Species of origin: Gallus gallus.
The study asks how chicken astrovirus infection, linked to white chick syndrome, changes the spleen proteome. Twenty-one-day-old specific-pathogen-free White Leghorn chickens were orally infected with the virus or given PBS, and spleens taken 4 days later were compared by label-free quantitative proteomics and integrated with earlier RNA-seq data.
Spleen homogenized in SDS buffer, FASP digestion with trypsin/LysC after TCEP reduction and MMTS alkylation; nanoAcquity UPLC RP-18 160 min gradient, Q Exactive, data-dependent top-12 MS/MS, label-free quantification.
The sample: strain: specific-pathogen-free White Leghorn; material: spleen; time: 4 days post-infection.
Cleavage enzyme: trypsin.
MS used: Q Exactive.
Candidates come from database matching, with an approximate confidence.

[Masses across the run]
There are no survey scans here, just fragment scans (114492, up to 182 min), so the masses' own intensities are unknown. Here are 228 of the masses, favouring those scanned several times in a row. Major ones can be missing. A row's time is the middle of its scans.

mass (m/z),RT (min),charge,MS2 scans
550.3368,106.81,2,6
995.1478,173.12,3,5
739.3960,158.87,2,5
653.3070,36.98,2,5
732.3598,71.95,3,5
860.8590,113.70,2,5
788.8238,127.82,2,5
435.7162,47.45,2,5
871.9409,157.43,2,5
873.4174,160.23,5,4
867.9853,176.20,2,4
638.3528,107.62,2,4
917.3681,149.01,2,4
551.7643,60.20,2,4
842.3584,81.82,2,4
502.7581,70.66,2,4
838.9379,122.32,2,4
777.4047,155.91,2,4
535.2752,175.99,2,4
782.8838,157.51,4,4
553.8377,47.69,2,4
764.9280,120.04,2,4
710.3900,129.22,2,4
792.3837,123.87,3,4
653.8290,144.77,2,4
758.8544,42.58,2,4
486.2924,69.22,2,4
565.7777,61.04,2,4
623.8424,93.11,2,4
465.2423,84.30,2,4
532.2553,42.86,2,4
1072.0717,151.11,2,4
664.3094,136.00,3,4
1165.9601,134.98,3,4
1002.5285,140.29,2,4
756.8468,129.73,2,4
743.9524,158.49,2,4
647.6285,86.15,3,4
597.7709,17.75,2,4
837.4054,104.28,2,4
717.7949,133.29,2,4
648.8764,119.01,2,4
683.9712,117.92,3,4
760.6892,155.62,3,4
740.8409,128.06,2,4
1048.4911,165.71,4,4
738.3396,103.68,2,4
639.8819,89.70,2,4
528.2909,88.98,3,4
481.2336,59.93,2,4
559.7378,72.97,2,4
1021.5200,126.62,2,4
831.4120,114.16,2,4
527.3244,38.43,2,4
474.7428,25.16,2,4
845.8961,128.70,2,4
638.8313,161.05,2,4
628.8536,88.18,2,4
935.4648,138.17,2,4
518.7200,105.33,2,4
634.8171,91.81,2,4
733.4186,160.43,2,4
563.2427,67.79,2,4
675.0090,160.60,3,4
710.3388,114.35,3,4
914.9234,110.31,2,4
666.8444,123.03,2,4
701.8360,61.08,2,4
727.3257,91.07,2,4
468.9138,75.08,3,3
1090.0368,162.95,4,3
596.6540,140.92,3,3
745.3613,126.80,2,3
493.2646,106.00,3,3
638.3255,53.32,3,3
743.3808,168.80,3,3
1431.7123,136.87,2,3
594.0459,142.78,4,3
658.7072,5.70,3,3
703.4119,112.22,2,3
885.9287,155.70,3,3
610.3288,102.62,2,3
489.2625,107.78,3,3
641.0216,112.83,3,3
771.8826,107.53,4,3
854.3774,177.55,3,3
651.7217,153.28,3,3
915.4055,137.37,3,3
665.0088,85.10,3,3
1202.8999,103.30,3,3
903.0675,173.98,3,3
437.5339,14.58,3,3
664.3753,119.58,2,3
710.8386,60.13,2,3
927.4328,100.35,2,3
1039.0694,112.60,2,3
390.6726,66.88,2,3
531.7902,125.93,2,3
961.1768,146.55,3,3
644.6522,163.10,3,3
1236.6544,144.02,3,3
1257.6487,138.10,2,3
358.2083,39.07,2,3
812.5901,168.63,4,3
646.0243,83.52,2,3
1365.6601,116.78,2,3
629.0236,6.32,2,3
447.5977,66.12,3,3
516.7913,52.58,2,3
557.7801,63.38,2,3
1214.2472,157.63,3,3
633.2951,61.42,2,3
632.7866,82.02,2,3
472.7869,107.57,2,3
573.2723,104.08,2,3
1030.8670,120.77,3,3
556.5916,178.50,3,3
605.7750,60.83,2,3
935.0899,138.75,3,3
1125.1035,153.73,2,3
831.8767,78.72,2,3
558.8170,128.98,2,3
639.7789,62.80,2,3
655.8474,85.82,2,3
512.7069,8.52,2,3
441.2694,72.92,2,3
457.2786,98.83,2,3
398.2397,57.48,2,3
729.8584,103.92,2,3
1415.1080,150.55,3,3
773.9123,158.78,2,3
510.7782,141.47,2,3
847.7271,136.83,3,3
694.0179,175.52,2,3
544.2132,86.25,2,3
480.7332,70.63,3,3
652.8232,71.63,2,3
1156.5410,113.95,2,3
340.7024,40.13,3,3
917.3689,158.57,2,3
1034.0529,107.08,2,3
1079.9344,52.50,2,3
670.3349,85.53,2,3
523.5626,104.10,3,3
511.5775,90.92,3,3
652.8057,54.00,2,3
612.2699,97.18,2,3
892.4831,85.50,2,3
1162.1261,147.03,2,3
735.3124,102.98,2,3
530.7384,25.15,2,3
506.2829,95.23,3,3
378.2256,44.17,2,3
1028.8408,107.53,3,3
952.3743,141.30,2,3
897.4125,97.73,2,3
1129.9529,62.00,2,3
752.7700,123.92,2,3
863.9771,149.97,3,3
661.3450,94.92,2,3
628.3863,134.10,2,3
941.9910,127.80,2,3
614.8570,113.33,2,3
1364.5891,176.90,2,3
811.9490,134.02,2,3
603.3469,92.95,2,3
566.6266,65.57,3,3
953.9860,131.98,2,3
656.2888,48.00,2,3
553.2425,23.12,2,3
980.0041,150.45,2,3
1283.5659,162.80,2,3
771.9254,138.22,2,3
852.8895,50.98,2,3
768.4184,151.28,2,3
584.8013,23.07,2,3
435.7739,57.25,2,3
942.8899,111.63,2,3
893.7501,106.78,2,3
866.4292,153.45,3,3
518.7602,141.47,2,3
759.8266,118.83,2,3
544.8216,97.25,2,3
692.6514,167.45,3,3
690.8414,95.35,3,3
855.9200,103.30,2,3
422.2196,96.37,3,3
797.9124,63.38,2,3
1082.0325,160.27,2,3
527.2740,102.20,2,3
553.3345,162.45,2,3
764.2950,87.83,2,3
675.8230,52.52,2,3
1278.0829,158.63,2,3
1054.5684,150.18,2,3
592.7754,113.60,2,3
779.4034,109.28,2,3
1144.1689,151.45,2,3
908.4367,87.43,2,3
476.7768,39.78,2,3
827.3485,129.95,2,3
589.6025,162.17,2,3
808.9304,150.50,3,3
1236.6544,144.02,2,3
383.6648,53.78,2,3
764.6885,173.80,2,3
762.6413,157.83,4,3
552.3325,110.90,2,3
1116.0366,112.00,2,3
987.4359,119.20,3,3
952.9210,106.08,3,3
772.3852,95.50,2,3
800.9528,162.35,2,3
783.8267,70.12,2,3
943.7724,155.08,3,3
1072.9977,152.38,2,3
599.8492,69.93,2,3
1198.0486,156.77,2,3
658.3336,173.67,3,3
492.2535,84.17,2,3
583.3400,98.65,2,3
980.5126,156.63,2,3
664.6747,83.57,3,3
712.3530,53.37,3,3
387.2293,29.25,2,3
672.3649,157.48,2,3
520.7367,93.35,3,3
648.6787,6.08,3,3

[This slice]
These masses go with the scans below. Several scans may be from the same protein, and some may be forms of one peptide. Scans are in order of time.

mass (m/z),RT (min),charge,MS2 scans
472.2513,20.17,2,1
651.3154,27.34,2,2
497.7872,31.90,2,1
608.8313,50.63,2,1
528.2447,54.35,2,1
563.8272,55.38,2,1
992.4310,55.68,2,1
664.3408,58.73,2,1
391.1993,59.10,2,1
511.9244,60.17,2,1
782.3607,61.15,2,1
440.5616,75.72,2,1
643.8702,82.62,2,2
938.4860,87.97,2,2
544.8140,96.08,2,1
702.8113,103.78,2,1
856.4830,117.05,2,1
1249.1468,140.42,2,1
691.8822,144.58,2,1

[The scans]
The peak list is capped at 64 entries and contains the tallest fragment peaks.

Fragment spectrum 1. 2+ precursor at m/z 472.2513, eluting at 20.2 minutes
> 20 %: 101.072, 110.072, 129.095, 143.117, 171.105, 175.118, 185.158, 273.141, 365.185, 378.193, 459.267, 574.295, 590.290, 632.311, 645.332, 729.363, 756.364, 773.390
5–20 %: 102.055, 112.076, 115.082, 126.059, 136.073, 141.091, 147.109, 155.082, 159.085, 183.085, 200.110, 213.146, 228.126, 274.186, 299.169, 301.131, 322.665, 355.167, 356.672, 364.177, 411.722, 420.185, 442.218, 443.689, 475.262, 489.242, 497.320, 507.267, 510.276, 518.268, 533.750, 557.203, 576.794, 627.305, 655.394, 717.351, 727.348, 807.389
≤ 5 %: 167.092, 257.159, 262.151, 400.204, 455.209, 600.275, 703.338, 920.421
Putative peptide: AVQADGQVR
Conf.: firm, 99%
Fragment annotation: 101.072: imm(Q); 143.117: a2; 175.118: y1; 257.159: y2-NH3; 274.186: y2; 299.169: b3; 378.193: y7-H2O 2+; 459.267: y4; 574.295: y5; 645.332: y6; 756.364: y7-NH3; 773.390: y7

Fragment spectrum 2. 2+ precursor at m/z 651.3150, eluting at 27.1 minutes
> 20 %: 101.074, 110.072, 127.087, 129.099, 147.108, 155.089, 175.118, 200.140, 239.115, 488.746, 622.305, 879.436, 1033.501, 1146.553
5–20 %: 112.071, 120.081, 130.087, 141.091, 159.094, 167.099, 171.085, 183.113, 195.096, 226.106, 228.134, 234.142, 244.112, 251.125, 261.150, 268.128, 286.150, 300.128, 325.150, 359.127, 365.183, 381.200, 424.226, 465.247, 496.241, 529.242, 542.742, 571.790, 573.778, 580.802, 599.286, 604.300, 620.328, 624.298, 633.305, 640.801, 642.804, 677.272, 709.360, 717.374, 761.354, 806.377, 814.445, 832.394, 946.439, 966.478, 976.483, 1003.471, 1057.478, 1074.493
Putative peptide: NIQNAHQDFSK
Conf.: firm, 99%
Fragment annotation: 110.072: imm(H); 120.081: imm(F); 130.087: y1-NH3; 200.140: a2; 228.134: b2; 234.142: y2; 496.241: y4; 529.242: y9-NH3 2+; 624.298: y5; 642.804: precursor-NH3 2+; 761.354: y6; 806.377: b7; 832.394: y7; 946.439: y8; 1057.478: y9-NH3; 1074.493: y9

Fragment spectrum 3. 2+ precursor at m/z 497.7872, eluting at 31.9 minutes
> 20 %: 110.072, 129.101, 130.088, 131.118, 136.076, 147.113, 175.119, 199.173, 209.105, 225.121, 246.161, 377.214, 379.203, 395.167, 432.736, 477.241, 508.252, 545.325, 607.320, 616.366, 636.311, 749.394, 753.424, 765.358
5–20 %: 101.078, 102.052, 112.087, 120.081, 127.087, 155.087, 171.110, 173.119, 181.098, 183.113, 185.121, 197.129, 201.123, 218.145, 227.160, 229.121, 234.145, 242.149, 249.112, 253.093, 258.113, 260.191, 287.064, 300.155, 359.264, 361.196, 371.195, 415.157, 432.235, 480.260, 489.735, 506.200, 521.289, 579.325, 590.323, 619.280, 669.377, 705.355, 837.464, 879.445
Putative peptide: LQHAADLVK
Conf.: firm, 99%
Fragment annotation: 110.072: imm(H); 129.101: y1-H2O; 130.088: y1-NH3; 147.113: y1; 225.121: b2-NH3; 242.149: b2; 300.155: internal-ADL; 359.264: y3; 361.196: b3-H2O; 371.195: internal-AADL; 377.214: y7 2+; 379.203: b3; 395.167: internal-HAAD; 432.235: b4-H2O; 432.736: y8-NH3 2+; 521.289: b5; 545.325: y5; 616.366: y6; 619.280: b6-NH3; 636.311: b6; 749.394: b7; 753.424: y7

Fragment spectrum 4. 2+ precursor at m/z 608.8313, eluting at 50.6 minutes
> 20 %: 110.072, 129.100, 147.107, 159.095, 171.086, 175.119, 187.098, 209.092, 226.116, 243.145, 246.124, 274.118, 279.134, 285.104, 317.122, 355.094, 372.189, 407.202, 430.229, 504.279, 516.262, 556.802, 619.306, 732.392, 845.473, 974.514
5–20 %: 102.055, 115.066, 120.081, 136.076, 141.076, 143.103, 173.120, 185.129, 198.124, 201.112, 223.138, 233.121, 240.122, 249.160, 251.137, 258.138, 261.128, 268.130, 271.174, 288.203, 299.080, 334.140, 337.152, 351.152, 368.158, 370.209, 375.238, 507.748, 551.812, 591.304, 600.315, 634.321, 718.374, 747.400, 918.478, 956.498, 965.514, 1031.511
Putative peptide: NKEILDESLR
Conf.: firm, 99%
Fragment annotation: 102.055: imm(E); 175.119: y1; 226.116: b2-NH3; 243.145: b2; 271.174: y2-NH3; 288.203: y2; 372.189: b3; 375.238: y3; 504.279: y4; 551.812: y9 2+; 600.315: precursor-NH3 2+; 619.306: y5; 732.392: y6; 845.473: y7; 956.498: y8-H2O; 974.514: y8

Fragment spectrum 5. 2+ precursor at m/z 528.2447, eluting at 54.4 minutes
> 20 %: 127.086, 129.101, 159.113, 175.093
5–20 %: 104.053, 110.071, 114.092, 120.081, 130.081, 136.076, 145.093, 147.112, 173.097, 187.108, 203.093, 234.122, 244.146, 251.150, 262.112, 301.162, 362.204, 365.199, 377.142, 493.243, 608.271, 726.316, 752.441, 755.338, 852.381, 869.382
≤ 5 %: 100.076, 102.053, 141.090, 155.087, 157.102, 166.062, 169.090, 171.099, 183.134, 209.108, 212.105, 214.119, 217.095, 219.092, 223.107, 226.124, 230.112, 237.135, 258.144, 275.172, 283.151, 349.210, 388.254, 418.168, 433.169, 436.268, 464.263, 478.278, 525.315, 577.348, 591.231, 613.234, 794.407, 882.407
Putative peptide: SVNFDMTNK
Conf.: firm, 99%
Fragment annotation: 104.053: imm(M); 120.081: imm(F); 129.101: y1-H2O; 147.112: y1; 159.113: a2; 187.108: b2; 214.119: internal-VN; 362.204: y3; 377.142: internal-NFD; 493.243: y4; 608.271: y5; 755.338: y6; 869.382: y7

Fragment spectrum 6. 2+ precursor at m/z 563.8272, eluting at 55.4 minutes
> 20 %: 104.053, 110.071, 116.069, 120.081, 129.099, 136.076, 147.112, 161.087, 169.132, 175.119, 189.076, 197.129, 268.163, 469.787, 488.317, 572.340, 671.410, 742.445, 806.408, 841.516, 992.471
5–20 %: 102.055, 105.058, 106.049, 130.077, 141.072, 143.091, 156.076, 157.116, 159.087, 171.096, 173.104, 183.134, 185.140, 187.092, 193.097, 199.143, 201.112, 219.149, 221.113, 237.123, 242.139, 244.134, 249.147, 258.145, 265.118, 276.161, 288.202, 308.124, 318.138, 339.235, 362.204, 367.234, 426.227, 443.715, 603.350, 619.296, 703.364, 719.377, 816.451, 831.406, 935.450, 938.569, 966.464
Putative peptide: STPVAVPLSQK
Conf.: firm, 99%
Fragment annotation: 147.112: y1; 258.145: a3; 362.204: y3; 367.234: internal-PVAV; 469.787: y9 2+; 572.340: y5; 671.410: y6; 742.445: y7; 841.516: y8; 938.569: y9

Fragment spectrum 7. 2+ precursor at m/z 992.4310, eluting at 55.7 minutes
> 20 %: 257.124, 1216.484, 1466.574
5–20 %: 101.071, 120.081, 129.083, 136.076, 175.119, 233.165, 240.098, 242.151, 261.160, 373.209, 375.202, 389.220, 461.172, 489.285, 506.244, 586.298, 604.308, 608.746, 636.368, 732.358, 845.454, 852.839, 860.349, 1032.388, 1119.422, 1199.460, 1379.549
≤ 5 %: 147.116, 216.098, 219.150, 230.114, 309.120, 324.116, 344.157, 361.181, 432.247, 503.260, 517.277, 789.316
Putative peptide: FIQQSYPSGDAQAEHC(mmts)R with an M+1 precursor
Conf.: firm, 99%
Fragment annotation: 101.071: imm(Q); 120.081: imm(F); 136.076: imm(Y); 175.119: y1; 216.098: internal-QS; 233.165: a2; 242.151: internal-IQ; 257.124: internal-QQ; 261.160: b2; 324.116: y2; 344.157: internal-QQS; 389.220: b3; 461.172: y3; 489.285: a4; 517.277: b4; 586.298: b5-H2O; 604.308: b5; 608.746: y11 2+; 789.316: y6; 852.839: y15-H2O 2+; 860.349: y7; 1119.422: y10; 1199.460: y11-NH3; 1216.484: y11; 1379.549: y12; 1466.574: y13

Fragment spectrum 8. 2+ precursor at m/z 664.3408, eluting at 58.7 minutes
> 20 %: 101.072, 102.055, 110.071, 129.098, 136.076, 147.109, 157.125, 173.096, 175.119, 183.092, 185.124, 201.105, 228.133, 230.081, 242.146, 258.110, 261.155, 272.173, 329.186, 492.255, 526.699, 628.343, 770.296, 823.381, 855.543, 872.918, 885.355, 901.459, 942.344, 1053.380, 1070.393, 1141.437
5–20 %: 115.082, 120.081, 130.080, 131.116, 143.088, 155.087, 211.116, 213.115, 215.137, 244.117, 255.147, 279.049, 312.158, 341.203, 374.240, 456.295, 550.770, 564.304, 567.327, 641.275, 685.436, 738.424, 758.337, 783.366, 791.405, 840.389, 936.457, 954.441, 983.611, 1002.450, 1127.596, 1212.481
Putative peptide: AEGANFHNILNK
Conf.: good, 90%
Fragment annotation: 102.055: imm(E); 110.071: imm(H); 120.081: imm(F); 258.110: b3; 261.155: y2; 374.240: y3; 564.304: y10 2+; 738.424: y6; 954.441: b9; 1127.596: y10

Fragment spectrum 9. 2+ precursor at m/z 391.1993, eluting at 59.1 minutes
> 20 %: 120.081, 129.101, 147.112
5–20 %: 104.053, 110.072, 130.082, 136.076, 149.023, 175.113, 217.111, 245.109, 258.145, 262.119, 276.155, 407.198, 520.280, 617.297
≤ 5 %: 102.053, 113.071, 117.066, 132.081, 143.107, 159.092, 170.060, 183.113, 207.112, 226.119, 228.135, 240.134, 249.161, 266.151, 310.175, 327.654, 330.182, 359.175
Putative peptide: no reliable match

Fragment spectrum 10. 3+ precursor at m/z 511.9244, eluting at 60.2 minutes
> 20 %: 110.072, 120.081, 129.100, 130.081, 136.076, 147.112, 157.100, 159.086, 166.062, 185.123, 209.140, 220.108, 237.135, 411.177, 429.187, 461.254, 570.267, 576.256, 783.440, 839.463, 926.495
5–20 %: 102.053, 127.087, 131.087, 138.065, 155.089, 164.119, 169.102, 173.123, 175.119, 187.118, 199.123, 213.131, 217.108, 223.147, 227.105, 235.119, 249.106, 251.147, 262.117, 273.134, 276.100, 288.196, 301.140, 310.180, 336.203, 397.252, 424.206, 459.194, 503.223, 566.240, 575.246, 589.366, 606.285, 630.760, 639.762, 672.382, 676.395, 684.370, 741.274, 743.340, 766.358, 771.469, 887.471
Putative peptide: HYQFASGAFQHIK
Conf.: firm, 99%
Fragment annotation: 110.072: imm(H); 120.081: imm(F); 136.076: imm(Y); 147.112: y1; 273.134: a2; 397.252: y3; 411.177: b3-H2O; 429.187: b3; 576.256: b4; 672.382: y5; 887.471: y8

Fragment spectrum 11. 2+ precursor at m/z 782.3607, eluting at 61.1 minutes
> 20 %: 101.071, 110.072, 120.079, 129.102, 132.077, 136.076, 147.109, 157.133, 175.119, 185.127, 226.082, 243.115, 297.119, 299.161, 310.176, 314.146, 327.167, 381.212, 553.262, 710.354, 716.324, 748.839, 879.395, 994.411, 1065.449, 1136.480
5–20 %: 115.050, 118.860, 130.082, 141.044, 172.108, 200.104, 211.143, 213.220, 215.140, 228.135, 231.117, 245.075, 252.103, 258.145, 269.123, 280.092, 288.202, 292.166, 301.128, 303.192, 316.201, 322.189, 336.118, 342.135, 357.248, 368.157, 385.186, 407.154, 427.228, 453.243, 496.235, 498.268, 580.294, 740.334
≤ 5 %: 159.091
Putative peptide: LANQAADYYGDAYK with an M+1 precursor
Conf.: firm, 99%
Fragment annotation: 101.071: imm(Q); 129.102: y1-H2O; 136.076: imm(Y); 157.133: a2; 172.108: internal-QA-CO; 185.127: b2; 200.104: internal-QA; 292.166: y2-H2O; 310.176: y2; 314.146: internal-ANQ; 336.118: internal-YGD; 381.212: y3; 407.154: internal-YGDA; 427.228: b4; 496.235: y4; 498.268: b5; 553.262: y5; 716.324: y6; 879.395: y7; 994.411: y8; 1065.449: y9; 1136.480: y10

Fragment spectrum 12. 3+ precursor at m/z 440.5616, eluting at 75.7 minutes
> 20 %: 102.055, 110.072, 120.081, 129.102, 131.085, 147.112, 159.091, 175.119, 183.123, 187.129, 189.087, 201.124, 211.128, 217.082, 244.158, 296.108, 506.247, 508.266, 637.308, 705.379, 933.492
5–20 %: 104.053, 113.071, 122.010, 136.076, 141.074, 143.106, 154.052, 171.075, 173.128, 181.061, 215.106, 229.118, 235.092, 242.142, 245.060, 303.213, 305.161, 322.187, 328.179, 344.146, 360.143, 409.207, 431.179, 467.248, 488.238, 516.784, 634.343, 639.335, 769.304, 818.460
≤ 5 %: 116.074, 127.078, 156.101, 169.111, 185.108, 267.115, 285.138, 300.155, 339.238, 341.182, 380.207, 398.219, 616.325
Putative peptide: ASEVDLAKPLC(mmts)K
Conf.: firm, 99%
Fragment annotation: 102.055: imm(E); 129.102: y1-H2O; 147.112: y1; 296.108: y2; 300.155: internal-DLA; 339.238: internal-KPL; 344.146: internal-EVD; 360.143: internal-PLC(mmts); 431.179: internal-SEVD; 467.248: y8 2+; 488.238: y4-H2O; 506.247: y4; 508.266: y9-NH3 2+; 516.784: y9 2+; 634.343: y5; 705.379: y6; 818.460: y7; 933.492: y8

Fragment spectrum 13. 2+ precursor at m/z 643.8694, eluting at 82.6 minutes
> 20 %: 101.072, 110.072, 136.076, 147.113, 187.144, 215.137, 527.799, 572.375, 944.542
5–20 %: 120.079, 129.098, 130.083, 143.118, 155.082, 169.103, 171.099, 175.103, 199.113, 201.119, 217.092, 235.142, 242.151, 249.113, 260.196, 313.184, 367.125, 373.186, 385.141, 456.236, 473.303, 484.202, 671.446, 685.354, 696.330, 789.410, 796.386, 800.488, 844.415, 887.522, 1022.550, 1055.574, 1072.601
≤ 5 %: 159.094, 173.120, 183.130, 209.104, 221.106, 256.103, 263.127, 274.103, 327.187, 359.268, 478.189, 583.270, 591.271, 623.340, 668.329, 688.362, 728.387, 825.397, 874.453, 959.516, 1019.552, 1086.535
Putative peptide: TLQGSEVVNVLK
Conf.: firm, 99%
Fragment annotation: 101.072: imm(Q); 147.113: y1; 187.144: a2; 215.137: b2; 242.151: internal-LQ; 260.196: y2; 274.103: internal-GSE; 359.268: y3; 473.303: y4; 527.799: y10-H2O 2+; 572.375: y5; 671.446: y6; 800.488: y7; 887.522: y8; 944.542: y9; 1055.574: y10-NH3; 1072.601: y10

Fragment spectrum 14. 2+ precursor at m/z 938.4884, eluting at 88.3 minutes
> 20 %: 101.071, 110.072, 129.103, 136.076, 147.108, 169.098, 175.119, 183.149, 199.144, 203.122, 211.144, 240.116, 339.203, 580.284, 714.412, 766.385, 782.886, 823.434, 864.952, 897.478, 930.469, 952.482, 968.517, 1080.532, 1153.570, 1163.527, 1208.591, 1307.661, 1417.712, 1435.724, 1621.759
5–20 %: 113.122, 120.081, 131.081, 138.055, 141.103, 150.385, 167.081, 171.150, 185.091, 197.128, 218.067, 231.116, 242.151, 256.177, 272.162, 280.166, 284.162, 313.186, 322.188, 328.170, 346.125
Putative peptide: MVPLQVQQSVSVYNQR
Conf.: firm, 99%
Fragment annotation: 101.071: imm(Q); 136.076: imm(Y); 175.119: y1; 183.149: internal-PL-CO; 197.128: internal-VP; 203.122: a2; 211.144: internal-PL; 231.116: b2; 242.151: internal-LQ; 328.170: b3; 339.203: internal-PLQ; 580.284: y4; 766.385: y6; 823.434: y14 2+; 952.482: y8; 1080.532: y9; 1208.591: y10; 1307.661: y11; 1417.712: y12-H2O; 1435.724: y12

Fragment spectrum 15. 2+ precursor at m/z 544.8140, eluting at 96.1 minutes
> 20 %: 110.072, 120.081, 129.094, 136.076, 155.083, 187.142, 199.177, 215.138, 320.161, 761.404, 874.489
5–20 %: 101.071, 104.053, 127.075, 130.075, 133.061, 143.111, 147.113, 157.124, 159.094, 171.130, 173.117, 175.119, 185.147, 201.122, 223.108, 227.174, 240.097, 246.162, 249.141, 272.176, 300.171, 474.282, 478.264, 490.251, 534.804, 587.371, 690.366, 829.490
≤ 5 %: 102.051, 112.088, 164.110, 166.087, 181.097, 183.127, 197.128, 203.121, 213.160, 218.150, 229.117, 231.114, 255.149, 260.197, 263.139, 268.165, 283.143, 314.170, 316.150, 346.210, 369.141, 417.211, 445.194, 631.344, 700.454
Putative peptide: TLLASLDEVK
Conf.: good, 85%
Fragment annotation: 147.113: y1; 187.142: a2; 197.128: b2-H2O; 215.138: b2; 316.150: internal-SLD; 445.194: internal-SLDE; 490.251: y4; 690.366: y6; 761.404: y7; 874.489: y8

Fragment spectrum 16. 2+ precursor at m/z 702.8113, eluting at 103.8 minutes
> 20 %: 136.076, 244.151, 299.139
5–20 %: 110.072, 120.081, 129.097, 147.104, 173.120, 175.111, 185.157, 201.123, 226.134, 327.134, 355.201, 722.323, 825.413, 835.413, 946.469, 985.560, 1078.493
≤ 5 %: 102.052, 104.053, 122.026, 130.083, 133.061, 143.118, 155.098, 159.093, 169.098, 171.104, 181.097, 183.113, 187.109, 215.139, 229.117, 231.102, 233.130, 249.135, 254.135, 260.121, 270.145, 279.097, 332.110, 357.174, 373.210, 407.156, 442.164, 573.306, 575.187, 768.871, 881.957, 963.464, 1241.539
Putative peptide: YYDQLC(mmts)SIEPK
Conf.: firm, 99%
Fragment annotation: 136.076: imm(Y); 183.113: internal-SI-H2O; 201.123: internal-SI; 279.097: internal-YD; 299.139: a2; 327.134: b2; 355.201: y3-H2O; 373.210: y3; 407.156: internal-YDQ; 442.164: b3; 722.323: y6; 835.413: y7; 963.464: y8; 1078.493: y9; 1241.539: y10

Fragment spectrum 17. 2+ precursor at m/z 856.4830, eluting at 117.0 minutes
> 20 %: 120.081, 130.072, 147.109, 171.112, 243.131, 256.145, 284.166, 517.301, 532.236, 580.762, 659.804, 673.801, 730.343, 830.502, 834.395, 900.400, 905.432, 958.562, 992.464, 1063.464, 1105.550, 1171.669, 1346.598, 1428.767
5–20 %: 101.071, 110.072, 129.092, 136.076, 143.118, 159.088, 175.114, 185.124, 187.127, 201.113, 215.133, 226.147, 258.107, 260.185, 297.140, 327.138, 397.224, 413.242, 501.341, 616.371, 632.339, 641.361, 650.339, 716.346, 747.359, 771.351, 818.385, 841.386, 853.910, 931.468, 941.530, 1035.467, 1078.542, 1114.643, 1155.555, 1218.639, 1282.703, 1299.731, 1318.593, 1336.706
Putative peptide: AVIEQGGVQTIDQLIK
Conf.: firm, 99%
Fragment annotation: 101.071: imm(Q); 143.118: a2; 171.112: b2; 413.242: b4; 501.341: y4; 616.371: y5; 641.361: y12-H2O 2+; 830.502: y7; 941.530: y8-NH3; 958.562: y8; 1114.643: y10; 1171.669: y11; 1282.703: y12-NH3; 1299.731: y12; 1428.767: y13

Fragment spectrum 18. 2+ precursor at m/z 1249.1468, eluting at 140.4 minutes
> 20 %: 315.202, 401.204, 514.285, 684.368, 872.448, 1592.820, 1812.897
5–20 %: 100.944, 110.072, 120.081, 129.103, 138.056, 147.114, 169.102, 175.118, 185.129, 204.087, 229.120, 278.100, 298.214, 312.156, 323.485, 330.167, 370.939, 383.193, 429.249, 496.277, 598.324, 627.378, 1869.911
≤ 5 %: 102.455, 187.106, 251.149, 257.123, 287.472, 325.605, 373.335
Putative peptide: DTIALLC(mmts)KPEAELNAAIPSANPAK with an M+1 precursor
Conf.: good, 90%
Fragment annotation: 129.103: y1-H2O; 147.114: y1; 185.129: internal-IA; 257.123: internal-NAA; 278.100: internal-C(mmts)K; 298.214: internal-IAL; 312.156: b3-H2O; 315.202: y3; 330.167: b3; 383.193: b4-H2O; 401.204: b4; 429.249: y4; 496.277: b5-H2O; 514.285: b5; 627.378: b6; 684.368: y7; 1592.820: y16; 1812.897: b17; 1869.911: y18

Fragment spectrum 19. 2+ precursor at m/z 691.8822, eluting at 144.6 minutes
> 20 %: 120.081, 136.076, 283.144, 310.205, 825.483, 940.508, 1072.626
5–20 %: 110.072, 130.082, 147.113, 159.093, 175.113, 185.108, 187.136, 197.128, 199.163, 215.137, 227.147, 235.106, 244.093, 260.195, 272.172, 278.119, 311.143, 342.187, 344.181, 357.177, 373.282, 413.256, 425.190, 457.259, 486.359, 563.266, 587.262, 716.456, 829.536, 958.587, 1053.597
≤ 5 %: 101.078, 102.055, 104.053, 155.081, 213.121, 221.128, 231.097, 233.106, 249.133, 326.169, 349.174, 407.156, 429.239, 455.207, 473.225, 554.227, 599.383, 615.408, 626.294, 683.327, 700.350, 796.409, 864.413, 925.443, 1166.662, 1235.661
Putative peptide: FYNELTEILLK
Conf.: firm, 99%
Fragment annotation: 102.055: imm(E); 120.081: imm(F); 136.076: imm(Y); 147.113: y1; 197.128: internal-LT-H2O; 215.137: internal-LT; 231.097: internal-TE; 244.093: internal-NE; 260.195: y2; 283.144: a2; 311.143: b2; 326.169: internal-ELT-H2O; 344.181: internal-ELT; 357.177: internal-NEL; 373.282: y3; 407.156: internal-YNE; 425.190: b3; 473.225: internal-ELTE; 486.359: y4; 554.227: b4; 615.408: y5; 716.456: y6; 829.536: y7; 958.587: y8; 1072.626: y9

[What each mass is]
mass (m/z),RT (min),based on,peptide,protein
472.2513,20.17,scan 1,AVQADGQVR,PDCD6IP
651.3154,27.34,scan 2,NIQNAHQDFSK,PDCD6IP
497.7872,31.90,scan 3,LQHAADLVK,PDCD6IP
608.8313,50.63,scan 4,NKEILDESLR,PDCD6IP
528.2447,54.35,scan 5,SVNFDMTNK,PDCD6IP
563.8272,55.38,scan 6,STPVAVPLSQK,PDCD6IP
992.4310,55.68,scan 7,FIQQSYPSGDAQAEHC(mmts)R with an M+1 precursor,PDCD6IP
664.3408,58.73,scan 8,AEGANFHNILNK,PDCD6IP
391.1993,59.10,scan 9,no label,-
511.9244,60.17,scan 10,HYQFASGAFQHIK,PDCD6IP
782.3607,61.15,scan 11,LANQAADYYGDAYK with an M+1 precursor,PDCD6IP
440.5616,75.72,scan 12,ASEVDLAKPLC(mmts)K,PDCD6IP
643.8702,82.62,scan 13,TLQGSEVVNVLK,PDCD6IP
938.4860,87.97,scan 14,MVPLQVQQSVSVYNQR,PDCD6IP
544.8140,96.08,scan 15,TLLASLDEVK,PDCD6IP
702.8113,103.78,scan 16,YYDQLC(mmts)SIEPK,PDCD6IP
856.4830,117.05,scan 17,AVIEQGGVQTIDQLIK,PDCD6IP
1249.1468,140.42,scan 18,DTIALLC(mmts)KPEAELNAAIPSANPAK with an M+1 precursor,PDCD6IP
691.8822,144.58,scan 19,FYNELTEILLK,PDCD6IP

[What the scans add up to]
- Scans 1, 2, 3, 4, 5, 6, 7, 8, 10, 11, 12, 13, 14, 15, 16, 17, 18 and 19: 18 peptides of Programmed cell death 6-interacting protein (PDCD6IP, Q5ZJ70). These scans cover residues 12-40, 70-80, 151-163, 215-228, 281-289, 344-354, 362-377, 427-442, 451-460, 494-514, 522-567, 579-587, 632-642 and 680-690 of its 882 residues.